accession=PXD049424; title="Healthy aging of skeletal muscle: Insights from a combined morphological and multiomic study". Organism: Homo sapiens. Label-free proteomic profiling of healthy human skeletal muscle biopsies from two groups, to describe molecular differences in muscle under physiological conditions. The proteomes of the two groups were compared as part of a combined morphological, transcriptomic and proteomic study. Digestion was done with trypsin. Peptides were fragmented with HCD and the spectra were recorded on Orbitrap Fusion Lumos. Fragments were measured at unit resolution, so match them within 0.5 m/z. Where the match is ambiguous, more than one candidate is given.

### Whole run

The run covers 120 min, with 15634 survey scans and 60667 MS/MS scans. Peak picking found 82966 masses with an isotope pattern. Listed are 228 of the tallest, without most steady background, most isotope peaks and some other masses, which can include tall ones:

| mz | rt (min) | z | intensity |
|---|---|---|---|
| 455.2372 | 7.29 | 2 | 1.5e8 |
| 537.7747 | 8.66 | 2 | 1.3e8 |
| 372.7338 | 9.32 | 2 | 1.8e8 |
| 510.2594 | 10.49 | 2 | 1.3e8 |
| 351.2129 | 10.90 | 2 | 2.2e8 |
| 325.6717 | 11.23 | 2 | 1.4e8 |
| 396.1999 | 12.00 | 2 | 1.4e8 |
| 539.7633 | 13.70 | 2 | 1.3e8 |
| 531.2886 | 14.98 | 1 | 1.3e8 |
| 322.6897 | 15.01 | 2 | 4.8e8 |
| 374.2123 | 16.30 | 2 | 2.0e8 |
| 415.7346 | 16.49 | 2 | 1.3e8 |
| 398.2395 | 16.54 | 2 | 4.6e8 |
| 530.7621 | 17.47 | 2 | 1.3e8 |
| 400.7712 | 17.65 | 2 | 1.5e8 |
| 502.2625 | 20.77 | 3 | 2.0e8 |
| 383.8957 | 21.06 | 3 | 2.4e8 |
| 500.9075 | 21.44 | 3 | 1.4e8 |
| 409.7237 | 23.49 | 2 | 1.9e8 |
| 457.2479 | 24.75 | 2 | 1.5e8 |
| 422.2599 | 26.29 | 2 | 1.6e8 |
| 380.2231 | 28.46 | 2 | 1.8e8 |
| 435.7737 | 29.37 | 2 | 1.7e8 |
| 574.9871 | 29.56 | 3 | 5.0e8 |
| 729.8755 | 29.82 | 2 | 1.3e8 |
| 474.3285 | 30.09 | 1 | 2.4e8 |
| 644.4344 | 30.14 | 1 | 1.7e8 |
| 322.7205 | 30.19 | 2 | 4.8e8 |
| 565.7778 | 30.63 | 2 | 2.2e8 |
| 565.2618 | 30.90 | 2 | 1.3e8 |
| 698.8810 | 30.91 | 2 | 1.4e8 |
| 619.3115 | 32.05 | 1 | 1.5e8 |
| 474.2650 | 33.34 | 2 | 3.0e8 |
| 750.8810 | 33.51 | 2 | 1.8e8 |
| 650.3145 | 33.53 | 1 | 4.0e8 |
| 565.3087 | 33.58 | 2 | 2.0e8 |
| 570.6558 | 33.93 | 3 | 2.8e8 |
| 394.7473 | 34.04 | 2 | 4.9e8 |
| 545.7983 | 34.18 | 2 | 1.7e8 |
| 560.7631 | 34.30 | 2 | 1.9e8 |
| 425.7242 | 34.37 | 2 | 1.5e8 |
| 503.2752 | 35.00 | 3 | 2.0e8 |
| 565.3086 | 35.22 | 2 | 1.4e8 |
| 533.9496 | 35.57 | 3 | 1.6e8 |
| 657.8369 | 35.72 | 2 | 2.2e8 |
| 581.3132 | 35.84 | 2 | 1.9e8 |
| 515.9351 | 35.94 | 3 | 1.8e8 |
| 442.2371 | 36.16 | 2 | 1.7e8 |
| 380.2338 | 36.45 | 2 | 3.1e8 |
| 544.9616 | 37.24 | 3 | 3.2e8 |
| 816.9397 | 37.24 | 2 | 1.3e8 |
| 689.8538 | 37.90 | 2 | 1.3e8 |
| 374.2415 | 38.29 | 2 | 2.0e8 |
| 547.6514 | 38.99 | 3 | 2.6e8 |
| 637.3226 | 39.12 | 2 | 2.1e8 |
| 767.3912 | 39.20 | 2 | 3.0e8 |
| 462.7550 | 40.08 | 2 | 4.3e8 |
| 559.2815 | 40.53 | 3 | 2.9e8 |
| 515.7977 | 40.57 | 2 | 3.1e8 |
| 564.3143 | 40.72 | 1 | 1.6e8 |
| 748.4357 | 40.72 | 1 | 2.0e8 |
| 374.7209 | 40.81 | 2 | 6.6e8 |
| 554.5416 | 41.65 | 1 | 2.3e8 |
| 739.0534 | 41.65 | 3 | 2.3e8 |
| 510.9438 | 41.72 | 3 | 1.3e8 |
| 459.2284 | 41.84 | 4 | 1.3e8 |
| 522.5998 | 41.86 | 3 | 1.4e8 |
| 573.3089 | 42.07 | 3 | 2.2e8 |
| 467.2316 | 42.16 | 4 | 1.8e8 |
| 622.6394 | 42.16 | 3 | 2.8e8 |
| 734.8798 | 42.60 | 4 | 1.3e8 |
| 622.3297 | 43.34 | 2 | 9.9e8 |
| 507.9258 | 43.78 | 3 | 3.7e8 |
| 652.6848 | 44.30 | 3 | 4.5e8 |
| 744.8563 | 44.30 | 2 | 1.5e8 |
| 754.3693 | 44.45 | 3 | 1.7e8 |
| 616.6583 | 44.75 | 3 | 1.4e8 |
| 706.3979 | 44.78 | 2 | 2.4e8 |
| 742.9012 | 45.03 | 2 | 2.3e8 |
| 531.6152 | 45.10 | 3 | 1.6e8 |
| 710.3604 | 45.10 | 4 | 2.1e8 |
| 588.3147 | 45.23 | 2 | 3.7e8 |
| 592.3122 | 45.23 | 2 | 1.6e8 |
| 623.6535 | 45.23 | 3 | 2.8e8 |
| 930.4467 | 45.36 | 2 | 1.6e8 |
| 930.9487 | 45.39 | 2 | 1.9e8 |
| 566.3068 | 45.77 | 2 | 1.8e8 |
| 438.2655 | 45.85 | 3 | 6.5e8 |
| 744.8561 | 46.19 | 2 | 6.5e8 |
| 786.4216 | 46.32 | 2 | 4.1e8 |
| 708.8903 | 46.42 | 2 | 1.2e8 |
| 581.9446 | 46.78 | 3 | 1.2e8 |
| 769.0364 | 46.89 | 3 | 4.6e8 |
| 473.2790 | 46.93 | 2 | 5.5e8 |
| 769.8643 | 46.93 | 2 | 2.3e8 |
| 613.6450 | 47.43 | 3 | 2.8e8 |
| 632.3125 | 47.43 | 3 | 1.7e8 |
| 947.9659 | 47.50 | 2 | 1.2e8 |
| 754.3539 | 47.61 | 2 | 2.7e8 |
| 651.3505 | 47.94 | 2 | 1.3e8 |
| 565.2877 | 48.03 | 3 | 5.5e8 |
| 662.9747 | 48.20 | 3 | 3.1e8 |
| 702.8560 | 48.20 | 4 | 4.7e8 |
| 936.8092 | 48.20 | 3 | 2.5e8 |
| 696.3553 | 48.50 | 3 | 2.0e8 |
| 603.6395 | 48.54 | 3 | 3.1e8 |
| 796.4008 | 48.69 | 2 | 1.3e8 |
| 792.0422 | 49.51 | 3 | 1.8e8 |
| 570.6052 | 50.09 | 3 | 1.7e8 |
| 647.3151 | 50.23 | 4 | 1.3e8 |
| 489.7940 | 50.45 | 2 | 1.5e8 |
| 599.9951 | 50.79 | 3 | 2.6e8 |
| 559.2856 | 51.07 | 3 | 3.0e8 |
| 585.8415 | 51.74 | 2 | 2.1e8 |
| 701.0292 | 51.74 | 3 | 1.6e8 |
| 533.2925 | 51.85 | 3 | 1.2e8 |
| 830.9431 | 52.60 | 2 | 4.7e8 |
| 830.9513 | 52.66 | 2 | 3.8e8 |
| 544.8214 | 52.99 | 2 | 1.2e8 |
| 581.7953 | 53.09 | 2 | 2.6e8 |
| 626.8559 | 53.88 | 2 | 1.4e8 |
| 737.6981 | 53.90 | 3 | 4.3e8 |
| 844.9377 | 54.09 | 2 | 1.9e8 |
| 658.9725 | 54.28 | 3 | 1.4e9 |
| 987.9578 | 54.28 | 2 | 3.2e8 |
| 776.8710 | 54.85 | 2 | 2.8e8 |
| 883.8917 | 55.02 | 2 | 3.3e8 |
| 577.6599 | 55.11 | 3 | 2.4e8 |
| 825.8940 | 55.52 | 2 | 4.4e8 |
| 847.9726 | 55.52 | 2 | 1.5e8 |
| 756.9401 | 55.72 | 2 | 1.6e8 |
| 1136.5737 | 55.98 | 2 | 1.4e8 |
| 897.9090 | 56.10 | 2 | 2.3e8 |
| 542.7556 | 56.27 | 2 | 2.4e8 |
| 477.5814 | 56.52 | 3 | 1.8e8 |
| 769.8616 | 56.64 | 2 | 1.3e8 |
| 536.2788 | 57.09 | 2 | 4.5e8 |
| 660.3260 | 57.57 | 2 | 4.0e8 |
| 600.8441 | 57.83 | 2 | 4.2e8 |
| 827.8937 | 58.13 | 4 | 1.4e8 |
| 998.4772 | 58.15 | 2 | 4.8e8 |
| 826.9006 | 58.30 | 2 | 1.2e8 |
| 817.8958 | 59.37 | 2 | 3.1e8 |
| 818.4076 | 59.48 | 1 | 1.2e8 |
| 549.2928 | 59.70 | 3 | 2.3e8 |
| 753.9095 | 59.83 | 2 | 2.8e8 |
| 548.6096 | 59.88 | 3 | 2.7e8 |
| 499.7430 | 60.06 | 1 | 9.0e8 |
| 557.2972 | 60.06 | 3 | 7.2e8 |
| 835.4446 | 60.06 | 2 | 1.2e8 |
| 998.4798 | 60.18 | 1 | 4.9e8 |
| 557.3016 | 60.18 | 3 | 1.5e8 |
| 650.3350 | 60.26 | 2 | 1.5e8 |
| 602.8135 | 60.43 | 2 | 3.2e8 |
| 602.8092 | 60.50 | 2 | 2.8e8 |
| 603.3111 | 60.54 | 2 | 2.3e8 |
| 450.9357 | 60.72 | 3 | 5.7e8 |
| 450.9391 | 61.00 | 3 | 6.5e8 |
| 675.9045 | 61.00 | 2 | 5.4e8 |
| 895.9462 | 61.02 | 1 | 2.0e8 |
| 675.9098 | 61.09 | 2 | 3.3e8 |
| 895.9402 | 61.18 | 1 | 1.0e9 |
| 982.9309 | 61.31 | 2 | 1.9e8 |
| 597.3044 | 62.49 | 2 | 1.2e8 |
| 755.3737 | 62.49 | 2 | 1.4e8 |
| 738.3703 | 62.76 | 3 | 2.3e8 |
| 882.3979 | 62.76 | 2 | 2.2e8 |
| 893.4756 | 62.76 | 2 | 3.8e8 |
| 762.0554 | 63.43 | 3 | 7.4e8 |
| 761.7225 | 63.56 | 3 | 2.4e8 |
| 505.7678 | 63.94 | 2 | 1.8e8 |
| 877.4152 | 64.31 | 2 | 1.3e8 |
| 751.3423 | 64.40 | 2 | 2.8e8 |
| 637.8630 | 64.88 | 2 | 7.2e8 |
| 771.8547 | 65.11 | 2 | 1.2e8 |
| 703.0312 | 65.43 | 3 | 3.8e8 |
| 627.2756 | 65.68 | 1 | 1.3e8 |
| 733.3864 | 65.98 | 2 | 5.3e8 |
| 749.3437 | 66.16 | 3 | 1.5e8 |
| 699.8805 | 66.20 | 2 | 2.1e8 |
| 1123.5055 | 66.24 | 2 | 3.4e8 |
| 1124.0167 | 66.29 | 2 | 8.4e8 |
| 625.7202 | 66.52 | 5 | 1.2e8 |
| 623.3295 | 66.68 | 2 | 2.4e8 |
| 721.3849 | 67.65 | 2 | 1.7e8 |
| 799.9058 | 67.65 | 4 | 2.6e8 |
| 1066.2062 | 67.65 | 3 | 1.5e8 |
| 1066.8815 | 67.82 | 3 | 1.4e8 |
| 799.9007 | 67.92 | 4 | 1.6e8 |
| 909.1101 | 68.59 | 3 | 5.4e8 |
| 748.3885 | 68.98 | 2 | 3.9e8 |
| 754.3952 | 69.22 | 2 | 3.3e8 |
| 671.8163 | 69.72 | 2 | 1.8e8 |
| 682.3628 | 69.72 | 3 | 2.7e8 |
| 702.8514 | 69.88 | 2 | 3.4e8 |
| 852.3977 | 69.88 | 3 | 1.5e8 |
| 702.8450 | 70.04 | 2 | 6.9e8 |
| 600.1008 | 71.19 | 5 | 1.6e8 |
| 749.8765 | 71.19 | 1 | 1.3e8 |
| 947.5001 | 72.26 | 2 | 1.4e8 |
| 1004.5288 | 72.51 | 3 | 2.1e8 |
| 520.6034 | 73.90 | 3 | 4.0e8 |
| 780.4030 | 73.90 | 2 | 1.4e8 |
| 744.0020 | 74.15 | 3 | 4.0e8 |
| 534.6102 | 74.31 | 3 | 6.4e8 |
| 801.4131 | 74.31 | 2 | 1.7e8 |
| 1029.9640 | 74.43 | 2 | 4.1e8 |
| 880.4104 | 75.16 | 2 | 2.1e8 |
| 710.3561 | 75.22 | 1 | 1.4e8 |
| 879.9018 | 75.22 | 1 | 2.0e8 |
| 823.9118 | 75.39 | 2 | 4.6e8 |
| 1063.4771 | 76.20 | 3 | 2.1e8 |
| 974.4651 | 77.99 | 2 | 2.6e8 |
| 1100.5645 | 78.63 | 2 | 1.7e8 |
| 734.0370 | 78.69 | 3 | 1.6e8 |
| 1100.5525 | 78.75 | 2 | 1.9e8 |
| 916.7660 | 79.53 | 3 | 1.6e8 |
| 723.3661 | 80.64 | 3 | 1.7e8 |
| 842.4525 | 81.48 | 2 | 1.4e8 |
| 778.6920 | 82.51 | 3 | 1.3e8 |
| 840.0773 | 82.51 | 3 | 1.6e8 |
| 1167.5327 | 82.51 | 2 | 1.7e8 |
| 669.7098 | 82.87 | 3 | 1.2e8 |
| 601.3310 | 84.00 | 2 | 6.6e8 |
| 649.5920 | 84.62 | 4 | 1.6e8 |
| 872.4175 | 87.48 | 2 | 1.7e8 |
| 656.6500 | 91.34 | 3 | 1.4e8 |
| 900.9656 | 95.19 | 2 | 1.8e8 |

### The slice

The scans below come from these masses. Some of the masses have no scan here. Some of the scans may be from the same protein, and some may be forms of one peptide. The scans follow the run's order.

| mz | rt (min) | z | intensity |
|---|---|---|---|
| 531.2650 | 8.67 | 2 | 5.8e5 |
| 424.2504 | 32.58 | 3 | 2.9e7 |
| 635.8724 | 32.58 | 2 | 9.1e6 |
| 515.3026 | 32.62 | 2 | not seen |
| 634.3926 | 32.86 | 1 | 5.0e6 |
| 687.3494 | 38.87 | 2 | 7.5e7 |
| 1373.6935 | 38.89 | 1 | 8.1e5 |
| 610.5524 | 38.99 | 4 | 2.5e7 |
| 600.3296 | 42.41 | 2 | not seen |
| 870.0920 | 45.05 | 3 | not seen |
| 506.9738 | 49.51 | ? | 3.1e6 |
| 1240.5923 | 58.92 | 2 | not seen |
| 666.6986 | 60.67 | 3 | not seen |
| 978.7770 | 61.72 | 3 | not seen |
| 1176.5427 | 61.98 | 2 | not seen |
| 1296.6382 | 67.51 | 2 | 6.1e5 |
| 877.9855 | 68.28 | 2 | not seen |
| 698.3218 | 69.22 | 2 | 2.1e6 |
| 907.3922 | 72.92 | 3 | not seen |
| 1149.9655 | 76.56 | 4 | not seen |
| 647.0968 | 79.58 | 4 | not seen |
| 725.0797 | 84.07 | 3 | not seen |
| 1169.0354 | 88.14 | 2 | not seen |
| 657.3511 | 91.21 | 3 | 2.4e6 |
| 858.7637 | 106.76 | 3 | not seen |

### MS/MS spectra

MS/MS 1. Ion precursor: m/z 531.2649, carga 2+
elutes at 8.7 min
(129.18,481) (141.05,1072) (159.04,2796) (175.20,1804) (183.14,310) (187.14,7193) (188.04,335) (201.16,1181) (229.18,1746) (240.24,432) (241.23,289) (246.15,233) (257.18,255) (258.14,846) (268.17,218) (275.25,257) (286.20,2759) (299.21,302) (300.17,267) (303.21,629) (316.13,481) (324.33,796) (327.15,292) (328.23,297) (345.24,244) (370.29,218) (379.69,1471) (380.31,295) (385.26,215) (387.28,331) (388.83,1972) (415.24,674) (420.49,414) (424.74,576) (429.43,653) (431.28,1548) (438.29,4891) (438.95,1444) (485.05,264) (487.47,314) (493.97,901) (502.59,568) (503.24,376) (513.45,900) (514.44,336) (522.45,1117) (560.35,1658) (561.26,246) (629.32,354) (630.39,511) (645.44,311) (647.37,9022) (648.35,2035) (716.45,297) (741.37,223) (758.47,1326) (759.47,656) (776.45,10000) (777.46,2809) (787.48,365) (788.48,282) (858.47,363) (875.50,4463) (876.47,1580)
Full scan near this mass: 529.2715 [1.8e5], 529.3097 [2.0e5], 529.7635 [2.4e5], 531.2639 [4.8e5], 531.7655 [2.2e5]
Rank 1: GEVESEQKR (prob. 0.99)
Protein: Myosin-2 (MYH2, Q9UKX2) (or a close relative)
Peaks accounted for: {"159.04": "a2", "175.20": "y1", "187.14": "b2", "258.14": "a3", "268.17": "b3-H2O", "286.20": "b3", "303.21": "y2", "379.69": "y6-H2O++", "387.28": "a4", "388.83": "y6++", "415.24": "b4", "431.28": "y3", "438.29": "y7++", "493.97": "y8-H2O++", "522.45": "parent-H2O++", "560.35": "y4", "561.26": "y4 isotope", "629.32": "y5-H2O", "630.39": "y5-NH3", "647.37": "y5", "648.35": "y5 isotope", "741.37": "b7-H2O", "758.47": "y6-H2O", "776.45": "y6", "777.46": "y6 isotope", "858.47": "y7-NH3", "875.50": "y7", "876.47": "y7 isotope"}

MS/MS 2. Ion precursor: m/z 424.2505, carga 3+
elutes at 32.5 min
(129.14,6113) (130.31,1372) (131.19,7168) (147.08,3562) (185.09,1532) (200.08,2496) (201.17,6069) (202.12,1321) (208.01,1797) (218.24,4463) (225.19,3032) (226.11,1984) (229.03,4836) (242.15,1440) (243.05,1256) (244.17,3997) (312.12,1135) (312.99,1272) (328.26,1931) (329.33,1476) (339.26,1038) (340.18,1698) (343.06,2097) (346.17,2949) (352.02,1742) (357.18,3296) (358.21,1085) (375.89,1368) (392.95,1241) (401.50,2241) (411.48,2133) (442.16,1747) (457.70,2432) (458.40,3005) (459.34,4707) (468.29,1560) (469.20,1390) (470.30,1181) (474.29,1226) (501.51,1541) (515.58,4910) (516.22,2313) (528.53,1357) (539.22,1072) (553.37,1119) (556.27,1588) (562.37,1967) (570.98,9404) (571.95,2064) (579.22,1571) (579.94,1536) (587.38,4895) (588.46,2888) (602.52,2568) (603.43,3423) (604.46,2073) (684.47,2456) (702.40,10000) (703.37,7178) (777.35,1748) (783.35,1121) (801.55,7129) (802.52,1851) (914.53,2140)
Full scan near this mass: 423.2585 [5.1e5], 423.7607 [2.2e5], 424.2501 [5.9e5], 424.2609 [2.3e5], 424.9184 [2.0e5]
Rank 1: LQDLVDKLQAK (prob. 0.99)
Protein: Myosin-2 (MYH2, Q9UKX2) (or a close relative)
Peaks accounted for: {"129.14": "y1-H2O", "147.08": "y1", "201.17": "y2-NH3", "218.24": "y2", "242.15": "b2", "340.18": "b3-NH3", "346.17": "y3", "352.02": "y6++", "357.18": "b3", "358.21": "b3 isotope", "401.50": "y7++", "457.70": "y8++", "459.34": "y4", "515.58": "y9++", "587.38": "y5", "702.40": "y6", "801.55": "y7", "802.52": "y7 isotope", "914.53": "y8"}

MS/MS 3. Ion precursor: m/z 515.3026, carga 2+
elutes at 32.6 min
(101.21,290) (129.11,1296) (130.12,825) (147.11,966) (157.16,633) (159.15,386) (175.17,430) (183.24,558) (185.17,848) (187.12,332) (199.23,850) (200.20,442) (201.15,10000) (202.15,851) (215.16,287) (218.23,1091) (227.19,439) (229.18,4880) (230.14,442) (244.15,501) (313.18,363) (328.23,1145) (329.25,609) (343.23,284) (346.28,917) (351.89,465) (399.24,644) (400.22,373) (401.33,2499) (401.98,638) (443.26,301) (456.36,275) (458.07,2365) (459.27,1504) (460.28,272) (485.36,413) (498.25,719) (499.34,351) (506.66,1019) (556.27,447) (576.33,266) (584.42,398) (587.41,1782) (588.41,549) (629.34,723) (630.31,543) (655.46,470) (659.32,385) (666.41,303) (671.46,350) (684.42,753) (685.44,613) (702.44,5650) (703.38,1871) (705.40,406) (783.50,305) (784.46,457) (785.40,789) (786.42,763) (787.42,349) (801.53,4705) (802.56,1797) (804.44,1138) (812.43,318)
Against scan 2, this peptide measures about 241.14 Da lighter. The peaks in common include scan 2's y1, y2, y3, y5, y6, y7, y7++ and y8++.
Rank 1: DLVDKLQAK (prob. 0.99)
Protein: Myosin-2 (MYH2, Q9UKX2) (or a close relative)
Peaks accounted for: {"129.11": "y1-H2O", "147.11": "y1", "201.15": "a2", "218.23": "y2", "229.18": "b2", "328.23": "b3", "346.28": "y3", "401.33": "y7++", "443.26": "b4", "458.07": "y8++", "506.66": "parent-H2O++", "587.41": "y5", "588.41": "y5 isotope", "666.41": "b6-H2O", "702.44": "y6", "703.38": "y6 isotope", "783.50": "y7-H2O", "801.53": "y7", "802.56": "y7 isotope", "812.43": "b7"}

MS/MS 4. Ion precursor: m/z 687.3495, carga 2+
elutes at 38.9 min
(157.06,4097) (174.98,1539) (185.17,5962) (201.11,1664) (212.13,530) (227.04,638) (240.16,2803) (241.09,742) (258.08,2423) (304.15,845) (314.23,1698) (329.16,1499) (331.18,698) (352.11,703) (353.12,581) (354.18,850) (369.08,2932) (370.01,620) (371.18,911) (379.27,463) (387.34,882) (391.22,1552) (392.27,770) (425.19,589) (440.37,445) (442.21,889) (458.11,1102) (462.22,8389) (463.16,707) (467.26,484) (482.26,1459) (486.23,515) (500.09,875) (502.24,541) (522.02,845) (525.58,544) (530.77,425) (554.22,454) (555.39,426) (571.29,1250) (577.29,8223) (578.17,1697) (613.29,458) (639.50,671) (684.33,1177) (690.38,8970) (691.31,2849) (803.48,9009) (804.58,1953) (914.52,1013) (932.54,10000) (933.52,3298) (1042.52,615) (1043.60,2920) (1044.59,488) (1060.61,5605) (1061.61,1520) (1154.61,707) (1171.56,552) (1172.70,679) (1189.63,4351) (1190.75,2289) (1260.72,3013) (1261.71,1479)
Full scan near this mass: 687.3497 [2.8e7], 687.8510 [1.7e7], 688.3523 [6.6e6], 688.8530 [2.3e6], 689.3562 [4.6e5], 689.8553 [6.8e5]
Rank 1: IAEQELLDASER (prob. 0.99)
Protein: Myosin-2 (MYH2, Q9UKX2) (or a close relative)
Peaks accounted for: {"157.06": "a2 or y1-H2O", "185.17": "b2", "304.15": "y2", "314.23": "b3", "391.22": "y3", "425.19": "b4-NH3", "442.21": "b4", "462.22": "y4", "463.16": "y4 isotope", "522.02": "y9-H2O++", "530.77": "y9++", "554.22": "b5-NH3", "571.29": "b5", "577.29": "y5", "578.17": "y5 isotope", "684.33": "b6", "690.38": "y6", "691.31": "y6 isotope", "803.48": "y7", "804.58": "y7 isotope", "914.52": "y8-H2O", "932.54": "y8", "933.52": "y8 isotope", "1042.52": "y9-H2O", "1043.60": "y9-NH3", "1044.59": "y9-NH3 isotope", "1060.61": "y9", "1061.61": "y9 isotope", "1171.56": "y10-H2O", "1172.70": "y10-NH3", "1189.63": "y10", "1190.75": "y10 isotope", "1260.72": "y11", "1261.71": "y11 isotope"}

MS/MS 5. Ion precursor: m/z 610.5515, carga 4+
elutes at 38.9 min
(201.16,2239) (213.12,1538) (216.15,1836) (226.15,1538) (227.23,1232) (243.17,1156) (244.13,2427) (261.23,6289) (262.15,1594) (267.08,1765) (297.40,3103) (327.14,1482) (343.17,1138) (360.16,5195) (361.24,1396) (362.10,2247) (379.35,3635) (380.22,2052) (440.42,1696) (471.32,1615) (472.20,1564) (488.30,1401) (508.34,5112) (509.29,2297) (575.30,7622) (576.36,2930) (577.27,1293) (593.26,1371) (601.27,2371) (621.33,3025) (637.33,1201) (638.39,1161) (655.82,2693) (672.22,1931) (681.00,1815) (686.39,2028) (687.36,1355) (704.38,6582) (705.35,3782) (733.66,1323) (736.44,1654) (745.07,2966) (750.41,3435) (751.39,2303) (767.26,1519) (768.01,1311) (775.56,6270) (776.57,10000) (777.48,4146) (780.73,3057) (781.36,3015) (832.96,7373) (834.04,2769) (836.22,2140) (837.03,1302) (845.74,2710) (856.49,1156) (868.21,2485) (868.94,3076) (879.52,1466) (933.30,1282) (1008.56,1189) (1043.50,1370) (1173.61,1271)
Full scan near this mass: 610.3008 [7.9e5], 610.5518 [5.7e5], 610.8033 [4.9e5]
Rank 1: LQHELEEAEERADIAESQVNK at M+1 (prob. 0.40); else LQHELEEAEER(cit)ADIAESQVNK (prob. 0.10); else IQHELEEAEER(cit)ADIAESQVNK (prob. 0.10)
Protein: Myosin-2 (MYH2, Q9UKX2) (or a close relative), if the peptide is right
Peaks accounted for, assuming the first: {"243.17": "y2-H2O", "244.13": "y2-NH3", "261.23": "y2", "343.17": "y3-NH3", "360.16": "y3", "379.35": "b3", "440.42": "b7++", "471.32": "y4-NH3", "488.30": "y4", "508.34": "b4", "509.29": "b4 isotope", "575.30": "y5", "576.36": "y5 isotope", "621.33": "b5", "686.39": "y6-H2O", "704.38": "y6", "705.35": "y6 isotope", "745.07": "y13++", "750.41": "b6", "775.56": "y7", "780.73": "y14++", "868.21": "b15++", "879.52": "b7"}

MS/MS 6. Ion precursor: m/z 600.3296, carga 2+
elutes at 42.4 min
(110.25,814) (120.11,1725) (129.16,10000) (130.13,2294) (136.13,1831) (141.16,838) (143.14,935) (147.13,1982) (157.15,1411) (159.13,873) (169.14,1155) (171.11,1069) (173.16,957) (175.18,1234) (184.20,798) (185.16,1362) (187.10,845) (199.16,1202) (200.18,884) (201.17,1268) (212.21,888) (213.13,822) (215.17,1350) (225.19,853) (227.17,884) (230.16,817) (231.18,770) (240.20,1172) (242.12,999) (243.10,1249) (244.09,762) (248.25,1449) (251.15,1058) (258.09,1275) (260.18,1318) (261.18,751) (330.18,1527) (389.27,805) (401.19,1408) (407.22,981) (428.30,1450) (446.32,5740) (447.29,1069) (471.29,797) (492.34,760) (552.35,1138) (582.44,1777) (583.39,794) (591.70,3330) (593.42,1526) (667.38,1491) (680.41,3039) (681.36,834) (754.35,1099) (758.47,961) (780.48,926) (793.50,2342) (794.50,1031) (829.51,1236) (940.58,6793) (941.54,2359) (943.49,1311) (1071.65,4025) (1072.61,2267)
Rank 1: QEYMKIFLK (prob. 0.85)
Protein: TOG array regulator of axonemal microtubules protein 1 (TOGARAM1, Q9Y4F4)
Peaks accounted for: {"120.11": "immonium F", "129.16": "y1-H2O", "136.13": "immonium Y", "147.13": "y1", "230.16": "a2", "240.20": "b2-H2O", "258.09": "b2", "260.18": "y2", "389.27": "y3-H2O", "407.22": "y3", "552.35": "b4", "591.70": "parent-H2O++", "680.41": "b5", "681.36": "b5 isotope", "793.50": "b6", "794.50": "b6 isotope", "940.58": "b7", "941.54": "b7 isotope", "1071.65": "y8", "1072.61": "y8 isotope"}

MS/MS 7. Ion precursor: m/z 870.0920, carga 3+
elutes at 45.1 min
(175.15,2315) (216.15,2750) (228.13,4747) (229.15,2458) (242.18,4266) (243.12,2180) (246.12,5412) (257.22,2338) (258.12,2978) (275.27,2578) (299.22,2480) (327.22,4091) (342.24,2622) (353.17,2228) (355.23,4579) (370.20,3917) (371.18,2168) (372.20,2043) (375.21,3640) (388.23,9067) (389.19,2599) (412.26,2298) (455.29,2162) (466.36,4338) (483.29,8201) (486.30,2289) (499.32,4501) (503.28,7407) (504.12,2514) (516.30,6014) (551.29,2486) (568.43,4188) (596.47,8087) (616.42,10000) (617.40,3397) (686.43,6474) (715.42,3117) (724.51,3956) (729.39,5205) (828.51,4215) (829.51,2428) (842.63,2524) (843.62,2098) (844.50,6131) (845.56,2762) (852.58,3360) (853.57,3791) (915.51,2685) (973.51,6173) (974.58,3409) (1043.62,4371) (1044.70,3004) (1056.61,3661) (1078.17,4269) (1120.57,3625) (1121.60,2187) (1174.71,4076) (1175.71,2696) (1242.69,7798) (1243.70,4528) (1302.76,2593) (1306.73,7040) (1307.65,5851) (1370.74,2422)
Rank 1: KKLETDISQMQGEM(ox)EDILQEAR (prob. 0.98)
Protein: Myosin-2 (MYH2, Q9UKX2)
Peaks accounted for: {"175.15": "y1", "228.13": "y2-H2O", "246.12": "y2", "257.22": "b2", "342.24": "a3", "370.20": "b3", "375.21": "y3", "486.30": "y4-NH3", "499.32": "b4", "503.28": "y4", "504.12": "y4 isotope", "616.42": "y5", "617.40": "y5 isotope", "715.42": "b6", "729.39": "y6", "828.51": "b7", "829.51": "b7 isotope", "844.50": "y7", "845.56": "y7 isotope", "915.51": "b8", "973.51": "y8", "974.58": "y8 isotope", "1043.62": "b9", "1044.70": "b9 isotope", "1120.57": "y9", "1121.60": "y9 isotope", "1174.71": "b10", "1175.71": "b10 isotope", "1302.76": "b11", "1306.73": "y11", "1307.65": "y11 isotope"}

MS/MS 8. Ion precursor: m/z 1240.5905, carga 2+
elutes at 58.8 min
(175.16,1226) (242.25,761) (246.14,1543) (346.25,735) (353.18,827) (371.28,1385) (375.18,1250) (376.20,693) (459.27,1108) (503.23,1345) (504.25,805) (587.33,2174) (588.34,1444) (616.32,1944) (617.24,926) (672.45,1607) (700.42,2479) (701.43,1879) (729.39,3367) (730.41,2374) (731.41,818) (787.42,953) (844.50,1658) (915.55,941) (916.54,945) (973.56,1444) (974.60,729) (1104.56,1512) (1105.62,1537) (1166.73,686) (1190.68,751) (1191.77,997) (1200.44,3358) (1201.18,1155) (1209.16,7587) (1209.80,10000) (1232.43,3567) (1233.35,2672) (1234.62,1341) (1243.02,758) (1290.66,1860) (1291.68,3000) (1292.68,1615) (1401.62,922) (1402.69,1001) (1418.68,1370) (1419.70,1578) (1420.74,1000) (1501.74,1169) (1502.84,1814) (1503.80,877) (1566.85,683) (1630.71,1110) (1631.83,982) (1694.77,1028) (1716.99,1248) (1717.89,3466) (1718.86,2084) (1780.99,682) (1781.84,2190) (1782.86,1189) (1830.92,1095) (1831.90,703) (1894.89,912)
Relative to scan 7, the neutral mass is about 128.09 Da lighter. Recurring here: scan 7's y1, y2, y3, y4, y5, y6, y7 and y8. Shifted by that mass: that scan's b3 to 242.25 (b2 here), b4 to 371.28 (b3 here), b6 to 587.33 (b5 here), b7 to 700.42 (b6 here), b8 to 787.42 (b7 here).
Rank 1: KLETDISQM(ox)QGEMEDILQEAR (prob. 0.99)
Protein: Myosin-2 (MYH2, Q9UKX2)
Peaks accounted for: {"175.16": "y1", "242.25": "b2", "246.14": "y2", "353.18": "b3-H2O", "371.28": "b3", "375.18": "y3", "503.23": "y4", "587.33": "b5", "616.32": "y5", "617.24": "y5 isotope", "672.45": "a6", "700.42": "b6", "729.39": "y6", "787.42": "b7", "844.50": "y7", "915.55": "b8", "973.56": "y8", "974.60": "y8 isotope", "1104.56": "y9", "1190.68": "b10", "1232.43": "parent-NH3++", "1290.66": "y11", "1401.62": "y12-NH3", "1402.69": "y12-NH3 isotope", "1418.68": "y12", "1780.99": "y15"}

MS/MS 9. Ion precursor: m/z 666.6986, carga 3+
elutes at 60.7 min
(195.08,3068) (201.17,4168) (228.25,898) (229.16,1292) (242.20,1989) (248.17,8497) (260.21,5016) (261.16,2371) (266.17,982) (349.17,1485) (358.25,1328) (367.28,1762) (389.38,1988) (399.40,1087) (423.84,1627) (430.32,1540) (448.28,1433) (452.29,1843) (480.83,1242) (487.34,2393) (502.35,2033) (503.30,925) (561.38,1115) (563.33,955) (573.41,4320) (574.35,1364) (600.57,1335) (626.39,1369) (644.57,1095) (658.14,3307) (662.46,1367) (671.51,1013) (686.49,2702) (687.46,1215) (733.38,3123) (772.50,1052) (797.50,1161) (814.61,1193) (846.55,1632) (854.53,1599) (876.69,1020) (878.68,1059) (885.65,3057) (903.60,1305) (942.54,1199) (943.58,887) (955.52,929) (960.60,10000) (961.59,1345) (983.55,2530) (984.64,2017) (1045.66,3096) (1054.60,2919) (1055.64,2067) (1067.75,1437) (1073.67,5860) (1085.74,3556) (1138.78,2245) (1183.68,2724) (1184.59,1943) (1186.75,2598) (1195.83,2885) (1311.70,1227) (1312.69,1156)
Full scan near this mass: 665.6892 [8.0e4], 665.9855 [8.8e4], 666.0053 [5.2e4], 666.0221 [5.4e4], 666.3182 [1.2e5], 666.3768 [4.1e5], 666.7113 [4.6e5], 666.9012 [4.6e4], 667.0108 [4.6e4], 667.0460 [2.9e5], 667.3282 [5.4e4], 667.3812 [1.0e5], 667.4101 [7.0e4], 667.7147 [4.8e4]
Rank 1: DLQ(deam)LRLDEAEQLALKGGK (prob. 0.45); else DLQLRLDEAEQLALKGGK at M+1 (prob. 0.10); else DLQLRLDEAEQ(deam)LALKGGK (prob. 0.10)
Protein: Myosin-2 (MYH2, Q9UKX2) (or a close relative), if the peptide is right
Peaks accounted for, assuming the first: {"195.08": "y4++", "201.17": "a2", "229.16": "b2", "261.16": "y3", "358.25": "b3", "389.38": "y4", "502.35": "y5", "503.30": "y5 isotope", "573.41": "y6", "574.35": "y6 isotope", "686.49": "y7", "687.46": "y7 isotope", "797.50": "y8-NH3", "814.61": "y8", "876.69": "y16-H2O++", "885.65": "y16++"}

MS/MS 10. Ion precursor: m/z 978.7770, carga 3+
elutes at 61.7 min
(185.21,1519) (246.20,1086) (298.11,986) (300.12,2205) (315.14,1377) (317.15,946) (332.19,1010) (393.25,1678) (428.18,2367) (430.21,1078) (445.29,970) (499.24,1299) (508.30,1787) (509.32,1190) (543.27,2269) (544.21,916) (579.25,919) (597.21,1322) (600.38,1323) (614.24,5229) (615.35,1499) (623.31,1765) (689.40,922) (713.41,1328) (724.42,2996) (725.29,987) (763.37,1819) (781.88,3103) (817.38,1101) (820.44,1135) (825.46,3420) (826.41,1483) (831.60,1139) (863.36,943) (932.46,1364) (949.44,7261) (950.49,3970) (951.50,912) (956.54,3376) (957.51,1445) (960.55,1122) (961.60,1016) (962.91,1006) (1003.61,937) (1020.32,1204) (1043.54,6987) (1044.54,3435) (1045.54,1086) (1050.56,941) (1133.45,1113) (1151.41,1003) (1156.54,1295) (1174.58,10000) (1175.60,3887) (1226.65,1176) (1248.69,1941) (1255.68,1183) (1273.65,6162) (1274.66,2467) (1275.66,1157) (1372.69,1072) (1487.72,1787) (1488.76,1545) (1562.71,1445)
Rank 1: SKGGNVGYGEPSDQADVVMSMTTDDFVK (prob. 0.99)
Protein: Hydroxysteroid dehydrogenase-like protein 2 (HSDL2, Q6YN16)
Peaks accounted for: {"246.20": "y2", "393.25": "y3", "508.30": "y4", "543.27": "b6", "544.21": "b6 isotope", "600.38": "b7", "623.31": "y5", "724.42": "y6", "725.29": "y6 isotope", "763.37": "b8", "781.88": "b16++", "820.44": "b9", "825.46": "y7", "826.41": "y7 isotope", "831.60": "b17++", "932.46": "b10-NH3", "949.44": "b10", "950.49": "b10 isotope", "956.54": "y8", "957.51": "y8 isotope", "1043.54": "y9", "1044.54": "y9 isotope", "1133.45": "b12", "1156.54": "b23++ or y10-H2O", "1174.58": "y10", "1175.60": "y10 isotope", "1248.69": "b13", "1255.68": "y11-H2O", "1273.65": "y11", "1274.66": "y11 isotope", "1372.69": "y12", "1487.72": "y13", "1488.76": "y13 isotope", "1562.71": "b16"}

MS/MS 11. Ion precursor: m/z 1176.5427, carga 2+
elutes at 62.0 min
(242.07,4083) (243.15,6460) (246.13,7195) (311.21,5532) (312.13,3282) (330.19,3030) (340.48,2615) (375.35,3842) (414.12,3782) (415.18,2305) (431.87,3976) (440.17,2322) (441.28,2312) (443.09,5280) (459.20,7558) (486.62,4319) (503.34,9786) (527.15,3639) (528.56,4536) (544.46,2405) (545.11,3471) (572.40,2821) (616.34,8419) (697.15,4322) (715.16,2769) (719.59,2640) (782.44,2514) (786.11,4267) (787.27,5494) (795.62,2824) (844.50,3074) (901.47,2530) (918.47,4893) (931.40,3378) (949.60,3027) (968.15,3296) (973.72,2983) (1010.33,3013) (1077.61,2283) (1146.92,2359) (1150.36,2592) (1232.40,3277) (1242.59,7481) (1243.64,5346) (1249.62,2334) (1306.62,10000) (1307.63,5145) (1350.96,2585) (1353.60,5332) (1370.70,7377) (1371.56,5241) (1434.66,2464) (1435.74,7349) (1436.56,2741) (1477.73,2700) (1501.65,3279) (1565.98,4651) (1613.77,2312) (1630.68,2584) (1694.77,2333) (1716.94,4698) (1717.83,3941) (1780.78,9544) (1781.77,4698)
Relative to scan 8, this peptide measures about 128.10 Da lighter. The peaks in common include that scan's y2, y3, y4, y5, y7 and y15. Moved by the same mass: that scan's b3 to 243.15 (b2 here), b5 to 459.20 (b4 here), b6 to 572.40 (b5 here), b8 to 787.27 (b7 here).
Rank 1: LETDISQMQGEM(ox)EDILQEAR (prob. 0.99)
Protein: Myosin-2 (MYH2, Q9UKX2)
Peaks accounted for: {"243.15": "b2", "246.13": "y2", "375.35": "y3", "459.20": "b4", "503.34": "y4", "572.40": "b5", "616.34": "y5", "787.27": "b7", "844.50": "y7", "901.47": "b8-NH3", "918.47": "b8", "1232.40": "b11", "1249.62": "y10", "1306.62": "y11", "1307.63": "y11 isotope", "1434.66": "y12", "1780.78": "y15", "1781.77": "y15 isotope"}

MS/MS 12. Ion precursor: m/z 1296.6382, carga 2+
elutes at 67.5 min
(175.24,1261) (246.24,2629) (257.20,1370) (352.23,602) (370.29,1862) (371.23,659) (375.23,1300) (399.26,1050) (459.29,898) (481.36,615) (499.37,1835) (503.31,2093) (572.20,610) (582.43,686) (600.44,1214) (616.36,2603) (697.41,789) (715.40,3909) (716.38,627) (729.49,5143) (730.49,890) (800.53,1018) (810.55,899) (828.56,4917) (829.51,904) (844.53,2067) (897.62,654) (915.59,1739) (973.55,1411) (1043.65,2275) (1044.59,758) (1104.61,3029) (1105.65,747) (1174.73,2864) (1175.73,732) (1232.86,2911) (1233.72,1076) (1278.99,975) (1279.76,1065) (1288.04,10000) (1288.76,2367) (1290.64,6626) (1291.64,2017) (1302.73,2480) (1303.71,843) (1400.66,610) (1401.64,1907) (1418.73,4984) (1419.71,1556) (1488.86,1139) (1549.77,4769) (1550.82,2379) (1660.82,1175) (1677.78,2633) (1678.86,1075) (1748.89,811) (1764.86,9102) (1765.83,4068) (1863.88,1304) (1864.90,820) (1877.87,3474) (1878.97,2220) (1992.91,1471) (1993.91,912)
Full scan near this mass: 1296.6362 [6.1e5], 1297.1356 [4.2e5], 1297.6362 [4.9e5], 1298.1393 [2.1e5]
Against scan 7, this peptide measures about 15.99 Da lighter. Recurring here: scan 7's y1, y2, y3, y4, y5, y6, y7 and y8. Moved by the same mass: that scan's y9 to 1104.61, y11 to 1290.64.
Rank 1: KKLETDISQMQGEMEDILQEAR (prob. 0.99)
Protein: Myosin-2 (MYH2, Q9UKX2)
Peaks accounted for: {"175.24": "y1", "246.24": "y2", "257.20": "b2", "352.23": "b3-H2O", "370.29": "b3", "371.23": "b3 isotope", "375.23": "y3", "481.36": "b4-H2O", "499.37": "b4", "503.31": "y4", "582.43": "b5-H2O", "600.44": "b5", "616.36": "y5", "697.41": "b6-H2O", "715.40": "b6", "716.38": "b6 isotope", "729.49": "y6", "730.49": "y6 isotope", "800.53": "a7", "810.55": "b7-H2O", "828.56": "b7", "829.51": "b7 isotope", "844.53": "y7", "897.62": "b8-H2O", "915.59": "b8", "973.55": "y8", "1043.65": "b9", "1044.59": "b9 isotope", "1104.61": "y9", "1105.65": "y9 isotope", "1174.73": "b10", "1175.73": "b10 isotope", "1232.86": "y21++", "1288.04": "parent-H2O++", "1290.64": "y11", "1291.64": "y11 isotope", "1302.73": "b11", "1303.71": "b11 isotope", "1400.66": "y12-H2O", "1401.64": "y12-NH3", "1418.73": "y12", "1419.71": "y12 isotope", "1488.86": "b13", "1549.77": "y13", "1550.82": "y13 isotope", "1660.82": "y14-NH3", "1677.78": "y14", "1678.86": "y14 isotope", "1748.89": "b15", "1764.86": "y15", "1765.83": "y15 isotope", "1863.88": "b16", "1864.90": "b16 isotope", "1877.87": "y16", "1878.97": "y16 isotope", "1992.91": "y17", "1993.91": "y17 isotope"}

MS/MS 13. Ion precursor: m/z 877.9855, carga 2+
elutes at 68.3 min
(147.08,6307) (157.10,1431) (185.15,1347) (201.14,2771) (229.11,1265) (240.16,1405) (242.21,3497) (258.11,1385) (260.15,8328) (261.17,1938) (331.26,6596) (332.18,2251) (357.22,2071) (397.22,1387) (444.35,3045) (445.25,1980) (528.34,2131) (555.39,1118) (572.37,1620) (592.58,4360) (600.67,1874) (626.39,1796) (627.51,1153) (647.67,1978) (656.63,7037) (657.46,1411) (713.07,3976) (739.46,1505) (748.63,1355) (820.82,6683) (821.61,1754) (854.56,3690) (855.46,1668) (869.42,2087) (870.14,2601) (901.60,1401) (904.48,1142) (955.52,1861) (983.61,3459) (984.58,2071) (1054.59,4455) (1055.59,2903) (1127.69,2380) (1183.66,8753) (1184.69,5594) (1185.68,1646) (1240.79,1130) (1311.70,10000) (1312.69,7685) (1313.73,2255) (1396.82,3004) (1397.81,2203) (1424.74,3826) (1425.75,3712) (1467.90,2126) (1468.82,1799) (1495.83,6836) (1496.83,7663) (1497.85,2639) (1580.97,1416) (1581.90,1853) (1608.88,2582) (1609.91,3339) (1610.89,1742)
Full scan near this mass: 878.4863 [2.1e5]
Rank 1: DLQLRLDEAEQLALK (prob. 0.99)
Protein: Myosin-2 (MYH2, Q9UKX2) (or a close relative)
Peaks accounted for: {"147.08": "y1", "201.14": "a2", "229.11": "b2", "242.21": "y2-H2O", "260.15": "y2", "331.26": "y3", "357.22": "b3", "444.35": "y4", "555.39": "y5-NH3", "572.37": "y5", "592.58": "b10++", "626.39": "b5", "656.63": "b11++", "713.07": "b12++", "739.46": "b6", "748.63": "b13++", "820.82": "y14++", "854.56": "b7", "855.46": "b7 isotope", "901.60": "y8", "955.52": "a8", "983.61": "b8", "984.58": "b8 isotope", "1054.59": "b9", "1055.59": "b9 isotope", "1183.66": "b10", "1184.69": "b10 isotope", "1311.70": "b11", "1312.69": "b11 isotope", "1424.74": "b12", "1425.75": "b12 isotope", "1495.83": "b13", "1496.83": "b13 isotope", "1608.88": "b14"}

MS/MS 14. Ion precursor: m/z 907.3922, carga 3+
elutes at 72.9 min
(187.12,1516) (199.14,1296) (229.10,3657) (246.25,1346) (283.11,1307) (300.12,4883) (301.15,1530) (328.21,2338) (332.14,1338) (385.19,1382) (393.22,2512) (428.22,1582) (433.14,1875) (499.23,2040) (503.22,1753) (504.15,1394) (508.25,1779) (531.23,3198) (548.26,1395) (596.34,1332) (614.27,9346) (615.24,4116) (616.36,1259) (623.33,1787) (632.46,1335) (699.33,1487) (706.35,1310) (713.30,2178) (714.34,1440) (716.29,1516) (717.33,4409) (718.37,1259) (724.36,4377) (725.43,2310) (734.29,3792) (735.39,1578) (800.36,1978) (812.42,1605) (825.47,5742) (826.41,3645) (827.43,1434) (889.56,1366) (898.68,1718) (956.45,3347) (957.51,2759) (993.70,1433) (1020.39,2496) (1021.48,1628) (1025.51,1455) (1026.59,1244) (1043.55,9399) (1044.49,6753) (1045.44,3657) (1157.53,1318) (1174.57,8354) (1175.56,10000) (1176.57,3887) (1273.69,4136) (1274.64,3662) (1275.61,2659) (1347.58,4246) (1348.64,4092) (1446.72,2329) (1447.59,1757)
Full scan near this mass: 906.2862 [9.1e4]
Against scan 10, this peptide measures about 214.15 Da lighter. Recurring here: scan 10's y4, y5, y6, y7, y8, y9, y10 and y11.
Rank 1: GGNVGYGEPSDQ(deam)ADVVMSMTTDDFVK (prob. 0.60); else GGNVGYGEPSDQADVVMSMTTDDFVK at M+1 (prob. 0.25)
Protein: Hydroxysteroid dehydrogenase-like protein 2 (HSDL2, Q6YN16)
Peaks accounted for, assuming the first: {"229.10": "b3", "246.25": "y2", "328.21": "b4", "385.19": "b5", "393.22": "y3", "508.25": "y4", "531.23": "b6-NH3", "548.26": "b6", "623.33": "y5", "706.35": "y6-H2O or a8", "716.29": "b8-H2O", "717.33": "b8-NH3", "718.37": "b8-NH3 isotope", "724.36": "y6", "725.43": "y6 isotope", "734.29": "b8", "735.39": "b8 isotope", "825.47": "y7", "826.41": "y7 isotope", "956.45": "y8", "1025.51": "y9-H2O", "1043.55": "y9", "1044.49": "y9 isotope", "1157.53": "y10-NH3", "1174.57": "y10", "1273.69": "y11", "1274.64": "y11 isotope"}

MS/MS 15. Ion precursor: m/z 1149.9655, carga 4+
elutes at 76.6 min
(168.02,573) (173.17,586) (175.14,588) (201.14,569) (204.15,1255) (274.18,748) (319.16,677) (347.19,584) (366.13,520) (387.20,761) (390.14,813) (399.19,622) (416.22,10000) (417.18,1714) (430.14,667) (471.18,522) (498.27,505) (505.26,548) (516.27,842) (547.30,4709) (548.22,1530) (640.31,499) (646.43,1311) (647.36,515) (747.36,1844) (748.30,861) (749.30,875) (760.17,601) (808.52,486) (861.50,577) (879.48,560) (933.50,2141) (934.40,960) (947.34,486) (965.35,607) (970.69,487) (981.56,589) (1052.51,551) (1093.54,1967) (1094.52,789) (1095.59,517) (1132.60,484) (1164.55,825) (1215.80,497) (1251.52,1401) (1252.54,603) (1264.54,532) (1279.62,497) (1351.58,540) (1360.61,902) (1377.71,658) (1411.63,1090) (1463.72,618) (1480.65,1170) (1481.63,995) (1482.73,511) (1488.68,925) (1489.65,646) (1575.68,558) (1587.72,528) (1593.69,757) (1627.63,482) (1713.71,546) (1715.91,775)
Rank 1: SLADEPFTC(cam)QDSELLC(cam)NDC(cam)YC(cam)SAFSSQC(cam)SAC(cam)GETVMPGSR (prob. 0.99)
Protein: Four and a half LIM domains protein 3 (FHL3, Q13643)
Peaks accounted for: {"173.17": "a2", "175.14": "y1", "201.14": "b2", "274.18": "y5++", "319.16": "y3", "387.20": "b4", "399.19": "y4-NH3", "416.22": "y4", "417.18": "y4 isotope", "498.27": "b5-H2O", "516.27": "b5", "547.30": "y5", "548.22": "y5 isotope", "646.43": "y6", "647.36": "y6 isotope", "747.36": "y7", "748.30": "y7 isotope", "861.50": "b8", "933.50": "y9", "934.40": "y9 isotope", "1093.54": "y10", "1094.52": "y10 isotope", "1164.55": "y11", "1251.52": "y12 or y22++", "1264.54": "b11", "1351.58": "b12", "1411.63": "y13", "1480.65": "b13", "1481.63": "b13 isotope", "1575.68": "b14-H2O", "1593.69": "b14", "1713.71": "y16"}

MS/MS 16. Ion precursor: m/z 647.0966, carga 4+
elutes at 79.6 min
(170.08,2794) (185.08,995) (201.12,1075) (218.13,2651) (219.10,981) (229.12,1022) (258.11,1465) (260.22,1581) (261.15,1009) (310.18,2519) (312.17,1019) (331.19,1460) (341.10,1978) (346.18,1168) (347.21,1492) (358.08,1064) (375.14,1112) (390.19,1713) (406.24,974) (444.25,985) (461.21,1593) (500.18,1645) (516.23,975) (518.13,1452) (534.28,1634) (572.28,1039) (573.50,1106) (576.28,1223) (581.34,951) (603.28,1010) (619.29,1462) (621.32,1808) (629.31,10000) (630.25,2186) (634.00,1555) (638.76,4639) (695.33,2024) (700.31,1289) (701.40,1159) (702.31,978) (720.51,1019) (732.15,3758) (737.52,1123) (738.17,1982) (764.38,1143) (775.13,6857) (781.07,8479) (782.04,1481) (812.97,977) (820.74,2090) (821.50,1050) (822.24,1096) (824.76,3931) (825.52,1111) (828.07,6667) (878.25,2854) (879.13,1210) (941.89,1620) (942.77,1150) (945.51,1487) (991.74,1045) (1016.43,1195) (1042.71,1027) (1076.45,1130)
Relative to scan 13, the neutral mass is about 830.40 Da heavier. The peaks in common include scan 13's y2, y3, y4, y5 and y14++.
Rank 1: NMEQTVKDLQLRLDEAEQLALK (prob. 0.99)
Protein: Myosin-2 (MYH2, Q9UKX2) (or a close relative)
Peaks accounted for: {"218.13": "a2", "260.22": "y2", "331.19": "y3", "347.21": "a3", "358.08": "b3-NH3", "375.14": "b3", "444.25": "y4", "572.28": "y5", "629.31": "b16+++", "695.33": "y18+++", "764.38": "y13++", "781.07": "y20+++", "820.74": "y14++", "824.76": "y21+++", "878.25": "y15++", "941.89": "y16++", "991.74": "y17++", "1016.43": "y9"}

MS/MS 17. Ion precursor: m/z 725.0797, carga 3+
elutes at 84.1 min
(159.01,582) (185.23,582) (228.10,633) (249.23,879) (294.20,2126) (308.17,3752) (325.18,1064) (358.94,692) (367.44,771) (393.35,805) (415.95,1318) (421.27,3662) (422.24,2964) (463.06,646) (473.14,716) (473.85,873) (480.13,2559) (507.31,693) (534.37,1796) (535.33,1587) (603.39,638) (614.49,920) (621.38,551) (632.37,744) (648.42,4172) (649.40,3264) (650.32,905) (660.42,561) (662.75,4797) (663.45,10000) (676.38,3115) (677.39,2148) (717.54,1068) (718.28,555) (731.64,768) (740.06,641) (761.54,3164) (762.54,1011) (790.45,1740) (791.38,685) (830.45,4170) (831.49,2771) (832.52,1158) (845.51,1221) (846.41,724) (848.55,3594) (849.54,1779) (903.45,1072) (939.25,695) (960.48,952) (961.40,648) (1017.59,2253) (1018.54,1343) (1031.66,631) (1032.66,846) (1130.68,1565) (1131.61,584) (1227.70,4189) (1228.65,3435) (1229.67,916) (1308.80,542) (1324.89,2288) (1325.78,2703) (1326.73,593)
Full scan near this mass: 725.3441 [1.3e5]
Rank 1: VAHILN(deam)ISPPLNLNPVWFK (prob. 0.40); else VAHILNISPPLN(deam)LNPVWFK (prob. 0.30); else VAHILNISPPLNLNPVWFK at M+1 (prob. 0.20)
Protein: Hydroxysteroid dehydrogenase-like protein 2 (HSDL2, Q6YN16)
Peaks accounted for, assuming the first: {"159.01": "immonium W", "294.20": "y2", "308.17": "b3", "325.18": "b6++", "393.35": "a4", "421.27": "b4", "473.85": "b9++", "534.37": "b5", "614.49": "y10++", "621.38": "a6", "632.37": "b6-NH3", "662.75": "y11++", "676.38": "y5", "790.45": "y6", "791.38": "y6 isotope", "903.45": "y7", "1017.59": "y8", "1018.54": "y8 isotope", "1130.68": "y9", "1131.61": "y9 isotope", "1227.70": "y10", "1228.65": "y10 isotope", "1324.89": "y11"}

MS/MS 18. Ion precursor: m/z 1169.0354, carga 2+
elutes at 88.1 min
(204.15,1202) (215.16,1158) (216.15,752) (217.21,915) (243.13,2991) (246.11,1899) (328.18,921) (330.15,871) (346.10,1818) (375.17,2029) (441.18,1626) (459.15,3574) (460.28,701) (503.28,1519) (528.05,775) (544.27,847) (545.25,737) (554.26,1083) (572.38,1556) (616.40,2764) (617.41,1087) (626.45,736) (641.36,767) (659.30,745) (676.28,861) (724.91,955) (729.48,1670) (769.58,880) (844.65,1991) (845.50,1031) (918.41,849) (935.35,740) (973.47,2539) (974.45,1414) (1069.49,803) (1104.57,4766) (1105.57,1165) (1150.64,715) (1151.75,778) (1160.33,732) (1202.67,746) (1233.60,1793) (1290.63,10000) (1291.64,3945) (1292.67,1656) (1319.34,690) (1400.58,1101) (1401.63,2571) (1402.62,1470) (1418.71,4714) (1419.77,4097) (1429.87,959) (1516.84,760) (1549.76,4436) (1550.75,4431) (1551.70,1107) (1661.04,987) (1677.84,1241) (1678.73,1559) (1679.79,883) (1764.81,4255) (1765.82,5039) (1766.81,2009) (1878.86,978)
Compared with scan 11, the neutral mass is about 15.01 Da lighter. Shared peaks include that scan's b4, b5, b8, y2, y3, y4, y5 and y7. Shifted by that mass: that scan's y15 to 1765.82.
Rank 1: LETDISQMQ(deam)GEMEDILQEAR (prob. 0.55); else LETDISQMQGEMEDILQEAR at M+1 (prob. 0.25); else LETDISQ(deam)MQGEMEDILQEAR (prob. 0.15)
Protein: Myosin-2 (MYH2, Q9UKX2)
Peaks accounted for, assuming the first: {"215.16": "a2", "243.13": "b2", "246.11": "y2", "375.17": "y3", "441.18": "b4-H2O", "459.15": "b4", "460.28": "b4 isotope", "503.28": "y4", "544.27": "a5", "554.26": "b5-H2O", "572.38": "b5", "616.40": "y5", "617.41": "y5 isotope", "641.36": "b6-H2O", "659.30": "b6", "729.48": "y6", "844.65": "y7", "845.50": "y7 isotope", "918.41": "b8", "973.47": "y8", "974.45": "y8 isotope", "1104.57": "y9 or b10", "1160.33": "parent-H2O++", "1233.60": "y10 or b11", "1290.63": "y11", "1291.64": "y11 isotope", "1401.63": "y12-H2O", "1550.75": "y13", "1551.70": "y13 isotope", "1678.73": "y14", "1679.79": "y14 isotope", "1765.82": "y15", "1766.81": "y15 isotope", "1878.86": "y16"}

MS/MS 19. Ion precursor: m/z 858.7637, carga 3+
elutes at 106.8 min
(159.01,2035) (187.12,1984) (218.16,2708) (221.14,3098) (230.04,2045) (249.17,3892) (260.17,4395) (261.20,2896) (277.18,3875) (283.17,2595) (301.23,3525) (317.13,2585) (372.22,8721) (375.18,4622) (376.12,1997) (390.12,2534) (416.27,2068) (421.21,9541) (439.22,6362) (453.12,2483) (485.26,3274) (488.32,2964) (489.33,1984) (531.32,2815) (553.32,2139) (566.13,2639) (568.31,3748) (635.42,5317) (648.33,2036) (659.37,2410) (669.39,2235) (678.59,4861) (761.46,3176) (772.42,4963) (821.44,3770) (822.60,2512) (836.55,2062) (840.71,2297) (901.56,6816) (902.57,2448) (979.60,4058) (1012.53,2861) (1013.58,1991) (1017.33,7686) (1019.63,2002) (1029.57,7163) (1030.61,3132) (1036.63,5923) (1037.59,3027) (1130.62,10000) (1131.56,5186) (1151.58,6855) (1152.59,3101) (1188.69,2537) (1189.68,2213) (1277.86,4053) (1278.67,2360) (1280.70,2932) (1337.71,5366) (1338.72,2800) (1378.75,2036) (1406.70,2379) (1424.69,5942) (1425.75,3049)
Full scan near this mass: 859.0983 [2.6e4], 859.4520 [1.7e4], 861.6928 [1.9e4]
Rank 1: ATQAIYLFELSGEDGGTWFLDLK (prob. 0.99)
Protein: Hydroxysteroid dehydrogenase-like protein 2 (HSDL2, Q6YN16)
Peaks accounted for: {"159.01": "immonium W", "260.17": "y2", "283.17": "b3-H2O", "301.23": "b3", "372.22": "b4", "375.18": "y3", "485.26": "b5", "488.32": "y4", "635.42": "y5", "648.33": "b6", "669.39": "y12++", "761.46": "b7", "821.44": "y6", "822.60": "y6 isotope", "979.60": "y8", "1019.63": "b9-H2O or y9-NH3", "1036.63": "y9", "1151.58": "y10", "1152.59": "y10 isotope", "1280.70": "y11", "1337.71": "y12", "1338.72": "y12 isotope", "1406.70": "y13-H2O or b13-NH3", "1424.69": "y13", "1425.75": "y13 isotope"}

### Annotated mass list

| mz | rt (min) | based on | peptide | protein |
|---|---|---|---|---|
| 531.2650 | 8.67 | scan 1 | GEVESEQKR | MYH2 (or a close relative) |
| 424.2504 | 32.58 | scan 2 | LQDLVDKLQAK | MYH2 (or a close relative) |
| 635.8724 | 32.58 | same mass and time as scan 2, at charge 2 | LQDLVDKLQAK | MYH2 (or a close relative) |
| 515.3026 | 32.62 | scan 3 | DLVDKLQAK | MYH2 (or a close relative) |
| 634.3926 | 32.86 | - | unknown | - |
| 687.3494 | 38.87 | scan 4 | IAEQELLDASER | MYH2 (or a close relative) |
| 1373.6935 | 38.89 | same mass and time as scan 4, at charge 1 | IAEQELLDASER | MYH2 (or a close relative) |
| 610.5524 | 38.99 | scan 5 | LQHELEEAEERADIAESQVNK at M+1 (only a guess) | MYH2 (or a close relative), if the peptide is right |
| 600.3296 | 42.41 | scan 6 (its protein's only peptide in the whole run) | QEYMKIFLK | TOGARAM1 (rests on one peptide) |
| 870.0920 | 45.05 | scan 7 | KKLETDISQMQGEM(ox)EDILQEAR | MYH2 |
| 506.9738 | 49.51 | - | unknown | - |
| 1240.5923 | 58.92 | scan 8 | KLETDISQM(ox)QGEMEDILQEAR | MYH2 |
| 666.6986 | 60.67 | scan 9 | DLQ(deam)LRLDEAEQLALKGGK (only a guess) | MYH2 (or a close relative), if the peptide is right |
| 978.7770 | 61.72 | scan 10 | SKGGNVGYGEPSDQADVVMSMTTDDFVK | HSDL2 |
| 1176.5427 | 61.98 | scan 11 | LETDISQMQGEM(ox)EDILQEAR | MYH2 |
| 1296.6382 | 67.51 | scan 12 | KKLETDISQMQGEMEDILQEAR | MYH2 |
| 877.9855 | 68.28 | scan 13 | DLQLRLDEAEQLALK | MYH2 (or a close relative) |
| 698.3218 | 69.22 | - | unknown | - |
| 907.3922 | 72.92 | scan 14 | GGNVGYGEPSDQ(deam)ADVVMSMTTDDFVK (uncertain) | HSDL2 |
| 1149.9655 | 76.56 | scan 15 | SLADEPFTC(cam)QDSELLC(cam)NDC(cam)YC(cam)SAFSSQC(cam)SAC(cam)GETVMPGSR | FHL3 |
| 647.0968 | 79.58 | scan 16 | NMEQTVKDLQLRLDEAEQLALK | MYH2 (or a close relative) |
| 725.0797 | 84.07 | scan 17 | VAHILN(deam)ISPPLNLNPVWFK (modification uncertain) | HSDL2 |
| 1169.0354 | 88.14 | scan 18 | LETDISQMQ(deam)GEMEDILQEAR (modification uncertain) | MYH2 |
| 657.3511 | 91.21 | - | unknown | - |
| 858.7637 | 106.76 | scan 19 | ATQAIYLFELSGEDGGTWFLDLK | HSDL2 |

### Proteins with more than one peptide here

- Scans 1, 2, 3, 4, 7, 8, 11, 12, 13, 16 and 18: 9 peptides of Myosin-2 (MYH2, Q9UKX2). These scans cover residues 1707-1718, 1734-1755, 1791-1812, 1830-1838 and 1870-1880 of its 1941 residues. 6 of the peptides could also come from a close relative. Scans 5 and 9 may belong here too.
- Scans 10, 14, 17 and 19: 4 peptides of Hydroxysteroid dehydrogenase-like protein 2 (HSDL2, Q6YN16). These scans cover residues 145-163 and 328-378 of its 418 residues.